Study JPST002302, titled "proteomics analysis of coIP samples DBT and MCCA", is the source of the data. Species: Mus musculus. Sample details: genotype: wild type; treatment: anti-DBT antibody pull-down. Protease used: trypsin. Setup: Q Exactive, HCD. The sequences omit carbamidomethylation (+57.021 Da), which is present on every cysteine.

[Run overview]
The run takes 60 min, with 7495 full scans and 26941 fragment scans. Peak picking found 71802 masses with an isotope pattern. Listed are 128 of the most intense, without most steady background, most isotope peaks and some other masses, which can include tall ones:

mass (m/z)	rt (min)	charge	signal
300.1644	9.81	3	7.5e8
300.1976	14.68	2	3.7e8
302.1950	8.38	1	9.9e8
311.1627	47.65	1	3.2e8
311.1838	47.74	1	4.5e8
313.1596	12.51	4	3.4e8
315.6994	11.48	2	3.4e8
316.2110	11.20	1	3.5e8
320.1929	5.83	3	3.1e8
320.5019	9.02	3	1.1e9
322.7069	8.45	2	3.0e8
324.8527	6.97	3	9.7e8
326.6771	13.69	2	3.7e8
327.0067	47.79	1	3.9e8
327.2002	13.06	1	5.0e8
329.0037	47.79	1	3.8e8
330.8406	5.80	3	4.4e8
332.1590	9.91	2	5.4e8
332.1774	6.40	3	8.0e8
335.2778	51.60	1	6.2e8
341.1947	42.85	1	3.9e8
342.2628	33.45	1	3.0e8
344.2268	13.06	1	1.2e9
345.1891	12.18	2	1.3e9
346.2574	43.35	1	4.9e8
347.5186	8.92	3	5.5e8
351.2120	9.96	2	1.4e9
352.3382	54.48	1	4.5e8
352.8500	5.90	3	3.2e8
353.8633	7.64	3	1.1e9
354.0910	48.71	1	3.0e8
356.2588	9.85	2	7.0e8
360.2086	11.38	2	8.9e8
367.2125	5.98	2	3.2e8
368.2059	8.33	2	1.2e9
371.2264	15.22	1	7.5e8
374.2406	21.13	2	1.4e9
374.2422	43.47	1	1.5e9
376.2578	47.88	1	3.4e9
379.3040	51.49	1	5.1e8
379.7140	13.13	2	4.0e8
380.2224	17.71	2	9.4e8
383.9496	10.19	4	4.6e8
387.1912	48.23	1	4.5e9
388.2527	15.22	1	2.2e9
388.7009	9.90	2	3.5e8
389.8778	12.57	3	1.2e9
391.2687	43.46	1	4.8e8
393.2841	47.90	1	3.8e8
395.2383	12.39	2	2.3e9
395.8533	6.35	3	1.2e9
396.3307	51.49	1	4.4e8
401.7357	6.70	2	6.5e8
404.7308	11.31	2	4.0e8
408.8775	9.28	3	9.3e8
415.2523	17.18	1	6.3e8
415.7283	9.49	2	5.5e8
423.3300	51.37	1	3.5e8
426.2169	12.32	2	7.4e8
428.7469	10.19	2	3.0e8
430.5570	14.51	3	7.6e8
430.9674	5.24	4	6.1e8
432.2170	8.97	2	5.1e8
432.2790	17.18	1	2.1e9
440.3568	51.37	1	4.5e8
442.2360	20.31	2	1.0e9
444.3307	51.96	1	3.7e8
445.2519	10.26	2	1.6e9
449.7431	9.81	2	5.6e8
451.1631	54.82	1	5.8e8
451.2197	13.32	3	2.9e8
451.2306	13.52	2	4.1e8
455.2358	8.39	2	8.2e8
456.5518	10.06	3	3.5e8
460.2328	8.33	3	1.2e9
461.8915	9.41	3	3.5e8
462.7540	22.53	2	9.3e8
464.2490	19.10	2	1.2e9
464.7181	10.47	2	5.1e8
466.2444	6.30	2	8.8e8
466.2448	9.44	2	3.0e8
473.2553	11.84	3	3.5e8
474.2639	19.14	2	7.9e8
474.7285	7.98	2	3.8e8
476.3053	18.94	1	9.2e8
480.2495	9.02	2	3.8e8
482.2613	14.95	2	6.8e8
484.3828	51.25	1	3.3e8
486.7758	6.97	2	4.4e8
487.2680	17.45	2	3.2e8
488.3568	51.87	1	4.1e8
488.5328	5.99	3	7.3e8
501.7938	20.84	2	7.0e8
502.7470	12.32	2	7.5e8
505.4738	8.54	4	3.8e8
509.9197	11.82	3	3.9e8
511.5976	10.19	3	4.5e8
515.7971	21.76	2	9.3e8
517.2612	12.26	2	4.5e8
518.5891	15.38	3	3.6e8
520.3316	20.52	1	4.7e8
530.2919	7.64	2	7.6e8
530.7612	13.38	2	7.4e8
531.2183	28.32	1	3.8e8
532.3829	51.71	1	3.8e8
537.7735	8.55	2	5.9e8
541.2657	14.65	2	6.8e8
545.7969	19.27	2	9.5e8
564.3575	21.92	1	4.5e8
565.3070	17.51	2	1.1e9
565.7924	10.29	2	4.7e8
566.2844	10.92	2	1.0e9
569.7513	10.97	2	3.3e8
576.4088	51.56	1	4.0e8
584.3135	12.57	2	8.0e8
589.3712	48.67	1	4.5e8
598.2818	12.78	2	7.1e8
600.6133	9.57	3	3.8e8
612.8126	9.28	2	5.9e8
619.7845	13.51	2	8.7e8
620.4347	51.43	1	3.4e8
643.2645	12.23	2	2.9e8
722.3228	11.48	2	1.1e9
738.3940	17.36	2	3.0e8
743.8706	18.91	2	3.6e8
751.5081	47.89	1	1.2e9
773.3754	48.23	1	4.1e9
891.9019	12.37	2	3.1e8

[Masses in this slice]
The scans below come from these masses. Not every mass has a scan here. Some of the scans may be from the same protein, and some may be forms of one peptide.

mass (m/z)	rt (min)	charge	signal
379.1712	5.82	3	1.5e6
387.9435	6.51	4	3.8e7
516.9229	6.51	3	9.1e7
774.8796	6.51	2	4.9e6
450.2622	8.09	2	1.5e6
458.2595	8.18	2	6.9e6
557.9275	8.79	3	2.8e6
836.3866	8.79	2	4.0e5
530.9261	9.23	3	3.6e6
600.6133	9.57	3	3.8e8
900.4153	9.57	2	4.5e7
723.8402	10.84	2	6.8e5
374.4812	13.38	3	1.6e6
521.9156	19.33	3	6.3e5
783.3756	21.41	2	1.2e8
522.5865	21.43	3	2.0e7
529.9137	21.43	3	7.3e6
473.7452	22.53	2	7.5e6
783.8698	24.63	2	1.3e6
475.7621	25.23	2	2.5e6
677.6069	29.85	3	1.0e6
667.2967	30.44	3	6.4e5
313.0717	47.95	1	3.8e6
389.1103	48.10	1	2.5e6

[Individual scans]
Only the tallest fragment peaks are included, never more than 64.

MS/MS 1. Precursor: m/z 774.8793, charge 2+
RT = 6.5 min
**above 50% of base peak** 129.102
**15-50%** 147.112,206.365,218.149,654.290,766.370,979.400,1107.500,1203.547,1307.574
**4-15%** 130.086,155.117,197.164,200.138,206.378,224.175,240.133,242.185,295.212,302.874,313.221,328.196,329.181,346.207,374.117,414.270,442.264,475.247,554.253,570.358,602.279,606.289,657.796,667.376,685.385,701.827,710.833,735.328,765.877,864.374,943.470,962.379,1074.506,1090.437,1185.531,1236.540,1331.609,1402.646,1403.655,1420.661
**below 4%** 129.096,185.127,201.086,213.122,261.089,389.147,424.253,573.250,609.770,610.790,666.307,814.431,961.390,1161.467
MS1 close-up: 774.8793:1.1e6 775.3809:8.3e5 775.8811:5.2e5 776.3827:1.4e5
Identified fragments:
147.112 → y1 +K
218.149 → y2 +A
346.207 → y3 +Q
475.247 → y4 +E
606.289 → y5 +M
735.328 → y6 +E
864.374 → y7 +E
979.400 → y8 +D
1107.500 → y9 +K
554.253 → y9 2+
1236.540 → y10 +E
1307.574 → y11 +A
654.290 → y11 2+
1420.661 → y12 +L
710.833 → y12 2+
242.185 → b2 +KL
313.221 → b3 +A
442.264 → b4 +E
570.358 → b5 +K
685.385 → b6 +D
814.431 → b7 +E
943.470 → b8 +E
1074.506 → b9 +M
1203.547 → b10 +E
602.279 → b10 2+
1331.609 → b11 +Q
666.307 → b11 2+
1402.646 → b12 +A
701.827 → b12 2+
129.102 → y1-H2O
130.086 → y1-NH3
200.138 → y2-H2O
328.196 → y3-H2O
329.181 → y3-NH3
961.390 → y8-H2O
962.379 → y8-NH3
609.770 → y10-H2O 2+
224.175 → b2-H2O
295.212 → b3-H2O
424.253 → b4-H2O
667.376 → b6-H2O
1185.531 → b10-H2O
657.796 → b11-NH3 2+
414.270 → a4
765.877 → precursor-H2O 2+
766.370 → precursor-NH3 2+
185.127 → internal LA
201.086 → internal AE
261.089 → internal EM
374.117 → internal DEE
389.147 → internal MEQ
1403.655 → b12 13C
Shortlist:
  KLAEKDEEMEQAK	confident
From: Myosin-6 (Myh6, Q02566) (or a close relative)

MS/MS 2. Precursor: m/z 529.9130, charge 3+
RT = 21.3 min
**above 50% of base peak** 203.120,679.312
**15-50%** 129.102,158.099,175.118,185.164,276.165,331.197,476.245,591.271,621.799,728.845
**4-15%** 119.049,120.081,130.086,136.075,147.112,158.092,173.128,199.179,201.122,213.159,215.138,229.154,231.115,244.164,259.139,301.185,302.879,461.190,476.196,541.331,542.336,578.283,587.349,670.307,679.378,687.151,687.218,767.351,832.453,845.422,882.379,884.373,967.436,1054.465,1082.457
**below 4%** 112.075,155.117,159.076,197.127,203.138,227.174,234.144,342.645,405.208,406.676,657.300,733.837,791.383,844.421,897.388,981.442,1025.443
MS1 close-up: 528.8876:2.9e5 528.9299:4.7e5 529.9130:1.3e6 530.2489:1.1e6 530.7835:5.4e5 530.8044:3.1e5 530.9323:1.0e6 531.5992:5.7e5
Identified fragments: -
Shortlist: no reliable match

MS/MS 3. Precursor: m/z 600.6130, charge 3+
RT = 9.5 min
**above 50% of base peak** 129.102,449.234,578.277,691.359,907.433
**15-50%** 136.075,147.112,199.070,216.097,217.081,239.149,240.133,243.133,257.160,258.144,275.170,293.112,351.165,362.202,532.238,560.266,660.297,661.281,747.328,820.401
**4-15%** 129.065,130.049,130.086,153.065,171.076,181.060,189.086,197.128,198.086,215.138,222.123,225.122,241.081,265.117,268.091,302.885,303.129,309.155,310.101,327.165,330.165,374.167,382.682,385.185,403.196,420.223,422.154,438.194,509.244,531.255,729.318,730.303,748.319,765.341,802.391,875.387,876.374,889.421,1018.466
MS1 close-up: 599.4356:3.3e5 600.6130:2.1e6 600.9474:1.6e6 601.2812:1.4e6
Identified fragments:
147.112 → y1 +K
275.170 → y2 +Q
362.202 → y3 +S
449.234 → y4 +S
225.122 → y4 2+
578.277 → y5 +E
691.359 → y6 +L
820.401 → y7 +E
907.433 → y8 +S
257.160 → b2 +QK
420.223 → b3 +Y
765.341 → b6 +EES
129.102 → y1-H2O
130.086 → y1-NH3
258.144 → y2-NH3
560.266 → y5-H2O
802.391 → y7-H2O
889.421 → y8-H2O
1018.466 → y9-NH3
509.244 → y9-H2O 2+
239.149 → b2-H2O
240.133 → b2-NH3
403.196 → b3-NH3
531.255 → b4-H2O
532.238 → b4-NH3
660.297 → b5-H2O
661.281 → b5-NH3
747.328 → b6-H2O
748.319 → b6-NH3
374.167 → b6-H2O 2+
875.387 → b7-H2O
876.374 → b7-NH3
438.194 → b7-H2O 2+
189.086 → internal ES-CO
198.086 → internal SQ-H2O
199.070 → internal ES-H2O
215.138 → internal EL-CO
216.097 → internal SQ
217.081 → internal ES
243.133 → internal EL
265.117 → internal YE-CO
293.112 → internal YE
303.129 → internal SQS
330.165 → internal SEL
422.154 → internal YEE
136.075 → Y immonium
Shortlist:
  QKYEESQSELESSQK	confident
From: Myosin-6 (Myh6, Q02566) (or a close relative)

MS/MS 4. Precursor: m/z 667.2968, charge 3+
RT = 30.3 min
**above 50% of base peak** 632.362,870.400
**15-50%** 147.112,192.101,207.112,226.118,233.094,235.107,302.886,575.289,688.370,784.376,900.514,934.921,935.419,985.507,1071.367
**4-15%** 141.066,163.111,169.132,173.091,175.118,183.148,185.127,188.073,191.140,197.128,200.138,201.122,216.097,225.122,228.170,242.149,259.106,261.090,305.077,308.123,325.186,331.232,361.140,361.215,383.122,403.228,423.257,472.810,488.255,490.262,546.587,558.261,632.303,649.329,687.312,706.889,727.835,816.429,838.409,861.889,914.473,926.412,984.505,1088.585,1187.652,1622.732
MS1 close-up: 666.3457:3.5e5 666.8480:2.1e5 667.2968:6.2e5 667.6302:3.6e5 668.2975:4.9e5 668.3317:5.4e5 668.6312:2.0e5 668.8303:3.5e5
Identified fragments:
175.118 → y1 +R
488.255 → y4 +QAN
575.289 → y5 +S
688.370 → y6 +L
816.429 → y7 +Q
727.835 → y12 2+
784.376 → y13 2+ +L
870.400 → y15 2+ +GD
934.921 → y16 2+ +E
261.090 → b2 +ME
1071.367 → b9
558.261 → y5-NH3
861.889 → y15-NH3 2+
926.412 → y16-NH3 2+
233.094 → a2
935.419 → y16 2+ 13C
Shortlist:
  MEGDLNEMEIQLSQANR plus a sodium ion in place of a proton (+21.982 Da), site not determined	probable
From: Myosin-6 (Myh6, Q02566)

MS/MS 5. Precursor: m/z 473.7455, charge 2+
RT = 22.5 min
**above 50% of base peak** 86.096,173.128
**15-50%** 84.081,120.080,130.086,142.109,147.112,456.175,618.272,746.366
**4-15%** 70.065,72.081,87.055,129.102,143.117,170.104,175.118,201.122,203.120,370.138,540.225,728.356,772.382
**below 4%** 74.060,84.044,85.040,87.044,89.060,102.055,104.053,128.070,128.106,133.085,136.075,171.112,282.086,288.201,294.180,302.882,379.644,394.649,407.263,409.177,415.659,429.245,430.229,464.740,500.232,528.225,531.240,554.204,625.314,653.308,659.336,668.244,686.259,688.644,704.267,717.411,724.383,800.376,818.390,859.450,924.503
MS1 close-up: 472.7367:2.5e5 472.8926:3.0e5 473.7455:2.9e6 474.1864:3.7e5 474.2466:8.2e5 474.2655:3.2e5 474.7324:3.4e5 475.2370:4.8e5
Identified fragments:
147.112 → y1 +K
294.180 → y2 +F
407.263 → y3 +L
659.336 → y5 +TE[+21.9819]
746.366 → y6 +S
859.450 → y7 +L
430.229 → y7 2+
201.122 → b2 +SL
540.225 → b5 +STE[+21.9819]
653.308 → b6 +L
800.376 → b7 +F
129.102 → y1-H2O
130.086 → y1-NH3
728.356 → y6-H2O
173.128 → a2
625.314 → a6
772.382 → a7
464.740 → precursor-H2O 2+
74.060 → T immonium
84.081 → K-NH3 immonium
86.096 → L/I immonium
120.080 → F immonium
Shortlist:
  SLSTELFK and a sodium ion in place of a proton (+21.982 Da), position not fixed by the fragments	possible
  SLSTEIFK, carrying a sodium ion in place of a proton (+21.982 Da) at an undetermined site	possible
Leucine and isoleucine cannot be told apart here.
From: Myosin-6 (Myh6, Q02566) (or a close relative)

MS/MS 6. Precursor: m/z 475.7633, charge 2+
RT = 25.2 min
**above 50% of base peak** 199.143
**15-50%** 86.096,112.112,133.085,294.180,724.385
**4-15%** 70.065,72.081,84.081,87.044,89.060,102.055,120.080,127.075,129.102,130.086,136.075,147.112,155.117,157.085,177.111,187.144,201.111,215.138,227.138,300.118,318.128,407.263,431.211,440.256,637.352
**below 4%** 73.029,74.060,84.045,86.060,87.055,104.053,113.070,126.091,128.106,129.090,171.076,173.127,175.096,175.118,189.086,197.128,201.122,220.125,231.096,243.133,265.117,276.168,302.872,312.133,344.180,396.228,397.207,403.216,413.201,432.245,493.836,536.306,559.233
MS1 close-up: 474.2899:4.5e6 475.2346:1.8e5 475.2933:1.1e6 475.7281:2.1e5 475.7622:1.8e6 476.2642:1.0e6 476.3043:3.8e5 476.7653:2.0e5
Identified fragments:
147.112 → y1 +K
294.180 → y2 +F
407.263 → y3 +L
536.306 → y4 +E
637.352 → y5 +T
724.385 → y6 +S
227.138 → b2 +[+26.0157]-SL
129.102 → y1-H2O
130.086 → y1-NH3
276.168 → y2-H2O
397.207 → b4-H2O
86.060 → a1
199.143 → a2
171.076 → internal ST-H2O
173.127 → internal LS-CO
189.086 → internal ST
201.122 → internal LS
215.138 → internal EL-CO
231.096 → internal TE
243.133 → internal EL
300.118 → internal STE-H2O
318.128 → internal STE
344.180 → internal TEL
431.211 → internal LSTE
74.060 → T immonium
84.045 → E-H2O immonium
84.081 → K-NH3 immonium
86.096 → L/I immonium
102.055 → E immonium
120.080 → F immonium
Shortlist:
  [+26.0157]-SLSTELFK	possible
  [+26.0157]-SLSTEIFK	possible
Leucine and isoleucine cannot be told apart here.
From: Myosin-6 (Myh6, Q02566) (or a close relative)

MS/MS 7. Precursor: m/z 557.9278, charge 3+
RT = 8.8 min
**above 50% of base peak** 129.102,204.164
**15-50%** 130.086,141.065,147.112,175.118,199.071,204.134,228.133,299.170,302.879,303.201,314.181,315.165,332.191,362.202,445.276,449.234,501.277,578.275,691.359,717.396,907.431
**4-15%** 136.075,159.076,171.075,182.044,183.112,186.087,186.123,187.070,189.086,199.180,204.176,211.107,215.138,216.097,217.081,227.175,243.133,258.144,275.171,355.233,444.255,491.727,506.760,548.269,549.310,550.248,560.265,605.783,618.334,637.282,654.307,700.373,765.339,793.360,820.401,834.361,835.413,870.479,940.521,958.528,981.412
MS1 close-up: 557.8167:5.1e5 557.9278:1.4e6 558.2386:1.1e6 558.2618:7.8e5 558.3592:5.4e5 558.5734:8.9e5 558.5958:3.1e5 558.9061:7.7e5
Compared with scan 3, the neutral mass is about 128.06 Da lighter. The peaks in common include scan 3's y1, y2, y3, y4, y5, y6, y7 and y8. Moved by the same mass: that scan's b6 to 637.282 (b5 here).
Identified fragments:
147.112 → y1 +K
275.171 → y2 +Q
362.202 → y3 +S
449.234 → y4 +S
578.275 → y5 +E
691.359 → y6 +L
820.401 → y7 +E
907.431 → y8 +S
211.107 → b3 2+ +KYE
550.248 → b4 +E
637.282 → b5 +S
765.339 → b6 +Q
981.412 → b8 +SE
129.102 → y1-H2O
130.086 → y1-NH3
258.144 → y2-NH3
560.265 → y5-H2O
834.361 → b7-H2O
136.075 → Y immonium
Shortlist:
  KYEESQSELESSQK	confident
From: Myosin-6 (Myh6, Q02566) (or a close relative)

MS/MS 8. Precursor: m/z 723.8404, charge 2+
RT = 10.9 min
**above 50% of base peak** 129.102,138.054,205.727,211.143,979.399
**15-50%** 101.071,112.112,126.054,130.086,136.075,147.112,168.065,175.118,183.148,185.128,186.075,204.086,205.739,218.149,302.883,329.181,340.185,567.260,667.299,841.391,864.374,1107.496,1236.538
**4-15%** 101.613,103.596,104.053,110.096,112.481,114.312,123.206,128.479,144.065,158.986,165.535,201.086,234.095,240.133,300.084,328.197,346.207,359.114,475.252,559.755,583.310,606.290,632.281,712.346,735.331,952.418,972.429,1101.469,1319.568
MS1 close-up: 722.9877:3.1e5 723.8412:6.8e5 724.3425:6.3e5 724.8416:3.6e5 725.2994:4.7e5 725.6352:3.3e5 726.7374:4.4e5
Against scan 1, this peptide measures about 102.08 Da lighter. The peaks in common include that scan's y3, y4, y5, y6, y7, y8, y9 and y10. Moved by the same mass: that scan's b3 to 211.143 (b2 here), b4 to 340.185 (b3 here), b6 to 583.310 (b5 here), b7 to 712.346 (b6 here), b8 to 841.391 (b7 here).
Identified fragments:
147.112 → y1 +K
218.149 → y2 +A
346.207 → y3 +Q
475.252 → y4 +E
606.290 → y5 +M
735.331 → y6 +E
864.374 → y7 +E
979.399 → y8 +D
1107.496 → y9 +K
1236.538 → y10 +E
211.143 → b2 +[+26.0157]-LA
340.185 → b3 +E
583.310 → b5 +KD
712.346 → b6 +E
841.391 → b7 +E
972.429 → b8 +M
1101.469 → b9 +E
129.102 → y1-H2O
130.086 → y1-NH3
328.197 → y3-H2O
329.181 → y3-NH3
112.112 → a1
183.148 → a2
201.086 → internal AE
101.071 → Q immonium
104.053 → M immonium
Shortlist:
  [+26.0157]-LAEKDEEMEQAK	possible
From: Myosin-6 (Myh6, Q02566) (or a close relative), if the peptide is right

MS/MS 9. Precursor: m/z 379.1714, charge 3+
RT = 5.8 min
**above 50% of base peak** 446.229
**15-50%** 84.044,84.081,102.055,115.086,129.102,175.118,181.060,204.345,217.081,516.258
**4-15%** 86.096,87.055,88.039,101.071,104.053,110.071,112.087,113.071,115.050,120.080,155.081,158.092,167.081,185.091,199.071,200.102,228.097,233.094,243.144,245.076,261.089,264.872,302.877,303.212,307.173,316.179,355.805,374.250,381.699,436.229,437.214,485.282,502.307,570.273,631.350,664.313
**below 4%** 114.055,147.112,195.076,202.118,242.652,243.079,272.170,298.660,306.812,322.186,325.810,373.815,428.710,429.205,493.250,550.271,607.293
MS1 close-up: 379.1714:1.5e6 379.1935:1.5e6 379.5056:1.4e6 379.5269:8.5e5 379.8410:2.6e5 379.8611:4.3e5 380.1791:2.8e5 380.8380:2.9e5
Identified fragments:
175.118 → y1 +R
303.212 → y2 +K
374.250 → y3 +A
502.307 → y4 +Q
631.350 → y5 +E
316.179 → y5 2+
381.699 → y6 2+ +M
245.076 → b2 +DE
158.092 → y1-NH3
485.282 → y4-NH3
243.144 → y4-NH3 2+
307.173 → y5-H2O 2+
437.214 → y7-H2O 2+
88.039 → a1
217.081 → a2
200.102 → internal QA
233.094 → internal EM-CO
243.079 → internal EM-H2O
261.089 → internal EM
84.044 → E-H2O immonium
84.081 → K-NH3 immonium
101.071 → Q immonium
102.055 → E immonium
104.053 → M immonium
112.087 → R-NH3 immonium
Shortlist:
  DEEMEQAKR	confident
From: Myosin-6 (Myh6, Q02566) (or a close relative)

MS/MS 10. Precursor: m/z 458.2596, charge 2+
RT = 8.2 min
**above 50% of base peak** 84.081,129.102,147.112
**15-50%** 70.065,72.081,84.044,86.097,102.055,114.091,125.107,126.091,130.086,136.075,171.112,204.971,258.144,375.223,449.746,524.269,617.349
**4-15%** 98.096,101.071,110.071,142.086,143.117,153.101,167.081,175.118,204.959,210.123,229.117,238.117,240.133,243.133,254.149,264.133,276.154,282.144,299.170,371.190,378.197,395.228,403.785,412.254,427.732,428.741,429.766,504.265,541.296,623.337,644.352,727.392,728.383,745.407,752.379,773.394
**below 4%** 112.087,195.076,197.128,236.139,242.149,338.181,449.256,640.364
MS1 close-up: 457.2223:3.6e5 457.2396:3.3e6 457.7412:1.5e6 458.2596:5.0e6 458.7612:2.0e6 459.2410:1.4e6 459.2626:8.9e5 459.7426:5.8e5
Identified fragments:
147.112 → y1 +K
276.154 → y2 +E
375.223 → y3 +V
504.265 → y4 +E
617.349 → y5 +L
745.407 → y6 +Q
171.112 → b1 +[+42.0106]-K
299.170 → b2 +Q
412.254 → b3 +L
541.296 → b4 +E
640.364 → b5 +V
129.102 → y1-H2O
130.086 → y1-NH3
258.144 → y2-H2O
727.392 → y6-H2O
728.383 → y6-NH3
282.144 → b2-NH3
395.228 → b3-NH3
524.269 → b4-NH3
623.337 → b5-NH3
752.379 → b6-NH3
143.117 → a1
449.256 → precursor-H2O 2+
449.746 → precursor-NH3 2+
229.117 → internal EV
242.149 → internal QL
243.133 → internal LE
371.190 → internal QLE
72.081 → V immonium
84.044 → E-H2O immonium
84.081 → K-NH3 immonium
86.097 → L/I immonium
101.071 → Q immonium
102.055 → E immonium
Shortlist:
  [+42.0106]-KQLEVEK	probable
From: Myosin-6 (Myh6, Q02566)

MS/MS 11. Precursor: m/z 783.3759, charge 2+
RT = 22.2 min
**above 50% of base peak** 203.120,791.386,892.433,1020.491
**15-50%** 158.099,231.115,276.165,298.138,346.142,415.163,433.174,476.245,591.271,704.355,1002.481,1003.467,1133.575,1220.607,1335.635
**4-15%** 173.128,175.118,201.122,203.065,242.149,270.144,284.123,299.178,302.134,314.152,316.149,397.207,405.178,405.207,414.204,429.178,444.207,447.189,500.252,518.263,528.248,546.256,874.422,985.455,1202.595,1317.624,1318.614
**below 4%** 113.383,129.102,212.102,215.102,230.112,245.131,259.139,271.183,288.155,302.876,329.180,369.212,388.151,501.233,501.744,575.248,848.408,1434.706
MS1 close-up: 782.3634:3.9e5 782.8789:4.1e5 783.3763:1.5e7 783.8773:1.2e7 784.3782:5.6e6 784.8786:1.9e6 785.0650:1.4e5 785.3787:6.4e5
Identified fragments:
175.118 → y1 +R
276.165 → y2 +T
405.207 → y3 +E
476.245 → y4 +A
591.271 → y5 +D
704.355 → y6 +L
791.386 → y7 +S
892.433 → y8 +T
1020.491 → y9 +Q
1133.575 → y10 +L
1220.607 → y11 +S
1335.635 → y12 +D
1434.706 → y13 +V
231.115 → b2 +MV
346.142 → b3 +D
433.174 → b4 +S
546.256 → b5 +L
259.139 → y2-NH3
874.422 → y8-H2O
1002.481 → y9-H2O
1003.467 → y9-NH3
501.744 → y9-H2O 2+
1202.595 → y11-H2O
1317.624 → y12-H2O
1318.614 → y12-NH3
415.163 → b4-H2O
528.248 → b5-H2O
203.120 → a2
405.178 → a4
518.263 → a5
173.128 → internal SL-CO
201.122 → internal SL
203.065 → internal DS
212.102 → internal QT-H2O
215.102 → internal VD
230.112 → internal QT
242.149 → internal LQ
284.123 → internal VDS-H2O
298.138 → internal DSL-H2O
302.134 → internal VDS
316.149 → internal DSL
329.180 → internal SLQ
444.207 → internal DSLQ
Shortlist:
  MVDSLQTSLDAETR	confident
From: Myosin-6 (Myh6, Q02566) (or a close relative)

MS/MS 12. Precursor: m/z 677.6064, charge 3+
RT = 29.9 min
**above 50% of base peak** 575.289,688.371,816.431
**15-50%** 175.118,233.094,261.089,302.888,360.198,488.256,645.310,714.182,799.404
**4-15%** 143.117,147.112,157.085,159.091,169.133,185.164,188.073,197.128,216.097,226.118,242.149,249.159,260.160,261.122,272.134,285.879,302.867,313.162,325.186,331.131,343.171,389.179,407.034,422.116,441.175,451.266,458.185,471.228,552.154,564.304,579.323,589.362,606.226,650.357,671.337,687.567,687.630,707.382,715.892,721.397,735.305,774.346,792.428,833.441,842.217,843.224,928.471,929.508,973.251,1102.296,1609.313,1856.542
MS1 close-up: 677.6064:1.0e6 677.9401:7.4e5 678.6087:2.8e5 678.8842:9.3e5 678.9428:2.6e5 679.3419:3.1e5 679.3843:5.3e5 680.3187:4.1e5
Relative to scan 4, this peptide measures about 30.93 Da heavier. Recurring here: that scan's b2, y1, y4, y5, y6 and y7. Moved by the same mass: that scan's b9 to 1102.296.
Identified fragments:
175.118 → y1 +R
360.198 → y3 +AN
488.256 → y4 +Q
575.289 → y5 +S
688.371 → y6 +L
816.431 → y7 +Q
929.508 → y8 +I
261.089 → b2 +ME
842.217 → b7
973.251 → b8 +M
1102.296 → b9 +E
272.134 → y2-NH3
343.171 → y3-NH3
471.228 → y4-NH3
799.404 → y7-NH3
233.094 → a2
216.097 → internal SQ
242.149 → internal IQ
Shortlist:
  MEGDLNEMEIQLSQANR plus an iron(III) ion in place of three protons (+52.911 Da), site not determined	probable
From: Myosin-6 (Myh6, Q02566)

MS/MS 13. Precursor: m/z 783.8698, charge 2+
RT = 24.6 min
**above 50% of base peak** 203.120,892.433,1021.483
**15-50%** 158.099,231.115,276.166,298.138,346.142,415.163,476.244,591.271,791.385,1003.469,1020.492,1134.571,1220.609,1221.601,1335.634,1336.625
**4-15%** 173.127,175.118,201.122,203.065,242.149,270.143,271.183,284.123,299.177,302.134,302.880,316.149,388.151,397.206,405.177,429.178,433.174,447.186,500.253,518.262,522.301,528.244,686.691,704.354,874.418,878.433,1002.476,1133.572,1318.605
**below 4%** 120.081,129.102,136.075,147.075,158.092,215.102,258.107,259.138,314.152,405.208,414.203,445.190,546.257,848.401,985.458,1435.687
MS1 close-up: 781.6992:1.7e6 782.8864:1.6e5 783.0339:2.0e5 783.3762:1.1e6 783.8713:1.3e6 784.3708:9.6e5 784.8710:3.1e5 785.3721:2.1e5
Identified fragments:
175.118 → y1 +R
276.166 → y2 +T
405.208 → y3 +E
476.244 → y4 +A
591.271 → y5 +D
704.354 → y6 +L
791.385 → y7 +S
892.433 → y8 +T
1020.492 → y9 +Q
1133.572 → y10 +L
1220.609 → y11 +S
1335.634 → y12 +D
231.115 → b2 +MV
346.142 → b3 +D
433.174 → b4 +S
546.257 → b5 +L
158.092 → y1-NH3
259.138 → y2-NH3
874.418 → y8-H2O
1002.476 → y9-H2O
1003.469 → y9-NH3
1318.605 → y12-NH3
415.163 → b4-H2O
528.244 → b5-H2O
203.120 → a2
405.177 → a4
518.262 → a5
173.127 → internal SL-CO
201.122 → internal SL
203.065 → internal DS
215.102 → internal VD
242.149 → internal LQ
284.123 → internal VDS-H2O
298.138 → internal DSL-H2O
302.134 → internal VDS
316.149 → internal DSL
1134.571 → y10 13C
Shortlist:
  MVDSLQTSLDAETR as its M+1 isotope	likely
  MVDSLQ[+0.9840]TSLDAETR	unlikely
Either deamidation, or the instrument picked a heavier isotope.
From: Myosin-6 (Myh6, Q02566) (or a close relative)

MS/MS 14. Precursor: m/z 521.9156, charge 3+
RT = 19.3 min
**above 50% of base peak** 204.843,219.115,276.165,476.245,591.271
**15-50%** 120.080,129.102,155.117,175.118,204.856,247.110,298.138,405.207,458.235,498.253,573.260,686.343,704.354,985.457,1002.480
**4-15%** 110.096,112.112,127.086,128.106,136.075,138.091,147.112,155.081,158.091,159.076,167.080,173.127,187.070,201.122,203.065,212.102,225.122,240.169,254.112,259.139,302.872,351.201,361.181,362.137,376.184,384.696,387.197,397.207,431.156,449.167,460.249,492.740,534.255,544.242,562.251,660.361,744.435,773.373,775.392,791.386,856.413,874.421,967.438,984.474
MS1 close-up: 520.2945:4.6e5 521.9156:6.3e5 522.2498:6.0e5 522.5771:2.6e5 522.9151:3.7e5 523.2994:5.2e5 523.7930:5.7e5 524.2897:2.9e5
Compared with scan 11, the neutral mass is about 2.01 Da lighter. Shared peaks include that scan's y1, y2, y3, y4, y5, y6 and y7.
Identified fragments:
175.118 → y1 +R
276.165 → y2 +T
405.207 → y3 +E
476.245 → y4 +A
591.271 → y5 +D
704.354 → y6 +L
791.386 → y7 +S
874.421 → y8 +T[-18.0106]
1002.480 → y9 +Q
247.110 → b2 +M[+15.9949]V
362.137 → b3 +D
449.167 → b4 +S
562.251 → b5 +L
158.091 → y1-NH3
259.139 → y2-NH3
387.197 → y3-H2O
458.235 → y4-H2O
573.260 → y5-H2O
686.343 → y6-H2O
773.373 → y7-H2O
856.413 → y8-H2O
984.474 → y9-H2O
985.457 → y9-NH3
492.740 → y9-H2O 2+
298.138 → b3-CH4SO
431.156 → b4-H2O
498.253 → b5-CH4SO
544.242 → b5-H2O
219.115 → a2
534.255 → a5
159.076 → internal DA-CO
173.127 → internal SL-CO
187.070 → internal DA
201.122 → internal SL
203.065 → internal DS
212.102 → internal QT[-18.0106]
Shortlist:
  M[+15.9949]VDSLQT[-18.0106]SLDAETR	likely
  M[+15.9949]VDSLQTS[-18.0106]LDAETR	unlikely
The site of the modification is ambiguous.
From: Myosin-6 (Myh6, Q02566) (or a close relative)

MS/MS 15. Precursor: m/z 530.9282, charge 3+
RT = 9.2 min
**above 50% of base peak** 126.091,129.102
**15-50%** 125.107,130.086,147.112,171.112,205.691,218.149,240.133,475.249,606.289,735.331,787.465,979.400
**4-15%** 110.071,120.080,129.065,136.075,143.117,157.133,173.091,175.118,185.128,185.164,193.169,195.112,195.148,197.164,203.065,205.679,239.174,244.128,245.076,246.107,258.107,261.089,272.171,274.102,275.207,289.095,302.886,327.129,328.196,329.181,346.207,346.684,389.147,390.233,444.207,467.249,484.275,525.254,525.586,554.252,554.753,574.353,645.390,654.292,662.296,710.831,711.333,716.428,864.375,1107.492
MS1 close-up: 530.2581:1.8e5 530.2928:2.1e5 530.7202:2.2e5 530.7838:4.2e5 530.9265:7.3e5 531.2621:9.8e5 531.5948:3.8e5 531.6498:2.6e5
Relative to scan 1, the neutral mass is about 42.02 Da heavier. Shared peaks include that scan's y5, y6, y7, y8, y9, y9 2+, y11 2+ and y12 2+. Shifted by that mass: that scan's b4 to 484.275.
Identified fragments:
147.112 → y1 +K
218.149 → y2 +A
346.207 → y3 +Q
475.249 → y4 +E
606.289 → y5 +M
735.331 → y6 +E
864.375 → y7 +E
979.400 → y8 +D
1107.492 → y9 +K
554.252 → y9 2+
654.292 → y11 2+ +AE
710.831 → y12 2+ +L
171.112 → b1 +[+42.0106]-K
484.275 → b4 +LAE
129.102 → y1-H2O
130.086 → y1-NH3
328.196 → y3-H2O
329.181 → y3-NH3
467.249 → b4-NH3
143.117 → a1
525.254 → precursor-NH3 3+
389.147 → internal MEQ
444.207 → internal AEKD
525.586 → precursor-NH3 3+ 13C
554.753 → y9 2+ 13C
711.333 → y12 2+ 13C
Shortlist:
  [+42.0106]-KLAEKDEEMEQAK	probable
From: Myosin-6 (Myh6, Q02566) (or a close relative)

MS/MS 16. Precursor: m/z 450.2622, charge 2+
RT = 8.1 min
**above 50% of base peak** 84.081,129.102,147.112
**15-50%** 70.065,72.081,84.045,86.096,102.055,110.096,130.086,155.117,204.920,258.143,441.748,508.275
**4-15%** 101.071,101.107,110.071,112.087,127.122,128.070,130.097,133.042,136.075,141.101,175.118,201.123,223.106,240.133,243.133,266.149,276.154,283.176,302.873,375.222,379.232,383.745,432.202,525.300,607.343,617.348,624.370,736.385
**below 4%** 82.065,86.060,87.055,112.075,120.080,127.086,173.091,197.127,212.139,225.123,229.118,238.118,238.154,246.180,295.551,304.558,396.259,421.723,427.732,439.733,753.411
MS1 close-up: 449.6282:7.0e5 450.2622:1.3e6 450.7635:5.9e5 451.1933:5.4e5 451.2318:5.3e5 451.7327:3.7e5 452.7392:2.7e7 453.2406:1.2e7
Against scan 10, this peptide measures about 15.99 Da lighter. The peaks in common include scan 10's y1, y2, y3 and y5. Shifted by that mass: scan 10's b1 to 155.117, b2 to 283.176, b3 to 396.259, b4 to 525.300, b5 to 624.370.
Identified fragments:
147.112 → y1 +K
276.154 → y2 +E
375.222 → y3 +V
617.348 → y5 +LE
155.117 → b1 +[+26.0157]-K
283.176 → b2 +Q
396.259 → b3 +L
525.300 → b4 +E
624.370 → b5 +V
753.411 → b6 +E
129.102 → y1-H2O
130.086 → y1-NH3
258.143 → y2-H2O
266.149 → b2-NH3
379.232 → b3-NH3
508.275 → b4-NH3
607.343 → b5-NH3
736.385 → b6-NH3
127.122 → a1
441.748 → precursor-NH3 2+
201.123 → internal EV-CO
225.123 → internal LE-H2O
229.118 → internal EV
243.133 → internal LE
72.081 → V immonium
84.045 → E-H2O immonium
84.081 → K-NH3 immonium
86.096 → L/I immonium
101.071 → Q immonium
101.107 → K immonium
102.055 → E immonium
Shortlist:
  [+26.0157]-KQLEVEK	probable
From: Myosin-6 (Myh6, Q02566)

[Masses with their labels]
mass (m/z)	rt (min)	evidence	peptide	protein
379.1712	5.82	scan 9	DEEMEQAKR	Myh6 (or a close relative)
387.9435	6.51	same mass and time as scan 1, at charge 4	KLAEKDEEMEQAK	Myh6 (or a close relative)
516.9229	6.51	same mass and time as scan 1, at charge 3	KLAEKDEEMEQAK	Myh6 (or a close relative)
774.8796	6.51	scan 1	KLAEKDEEMEQAK	Myh6 (or a close relative)
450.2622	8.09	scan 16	[+26.0157]-KQLEVEK	Myh6
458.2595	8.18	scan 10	[+42.0106]-KQLEVEK	Myh6
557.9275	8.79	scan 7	KYEESQSELESSQK	Myh6 (or a close relative)
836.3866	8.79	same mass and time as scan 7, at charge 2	KYEESQSELESSQK	Myh6 (or a close relative)
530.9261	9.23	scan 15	[+42.0106]-KLAEKDEEMEQAK	Myh6 (or a close relative)
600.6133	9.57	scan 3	QKYEESQSELESSQK	Myh6 (or a close relative)
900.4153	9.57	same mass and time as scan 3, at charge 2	QKYEESQSELESSQK	Myh6 (or a close relative)
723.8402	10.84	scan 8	[+26.0157]-LAEKDEEMEQAK (uncertain)	Myh6 (or a close relative), if the peptide is right
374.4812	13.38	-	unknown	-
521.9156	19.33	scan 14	M[+15.9949]VDSLQT[-18.0106]SLDAETR (site uncertain)	Myh6 (or a close relative)
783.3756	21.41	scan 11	MVDSLQTSLDAETR	Myh6 (or a close relative)
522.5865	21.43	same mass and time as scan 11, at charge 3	MVDSLQTSLDAETR	Myh6 (or a close relative)
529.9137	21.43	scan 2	unknown	-
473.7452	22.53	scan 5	SLSTELFK with a sodium ion in place of a proton (+21.982 Da); the site is not settled (I or L uncertain)	Myh6 (or a close relative)
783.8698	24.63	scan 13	MVDSLQTSLDAETR as its M+1 isotope (uncertain)	Myh6 (or a close relative)
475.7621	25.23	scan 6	[+26.0157]-SLSTELFK (I or L uncertain)	Myh6 (or a close relative)
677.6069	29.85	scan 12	MEGDLNEMEIQLSQANR with an iron(III) ion in place of three protons (+52.911 Da) (unlocalised)	Myh6
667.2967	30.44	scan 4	MEGDLNEMEIQLSQANR + a sodium ion in place of a proton (+21.982 Da) (site open)	Myh6
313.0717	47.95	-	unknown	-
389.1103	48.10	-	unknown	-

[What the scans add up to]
- Scans 1, 3, 4, 5, 6, 7, 9, 10, 11, 12, 13, 14, 15 and 16: 8 peptides of Myosin-6 (Myh6, Q02566). These scans cover residues 1460-1474, 1478-1485, 1533-1539, 1577-1590, 1595-1608 and 1620-1636 of its 1938 residues. 6 of the peptides could also come from a close relative. Scan 8 may belong here too.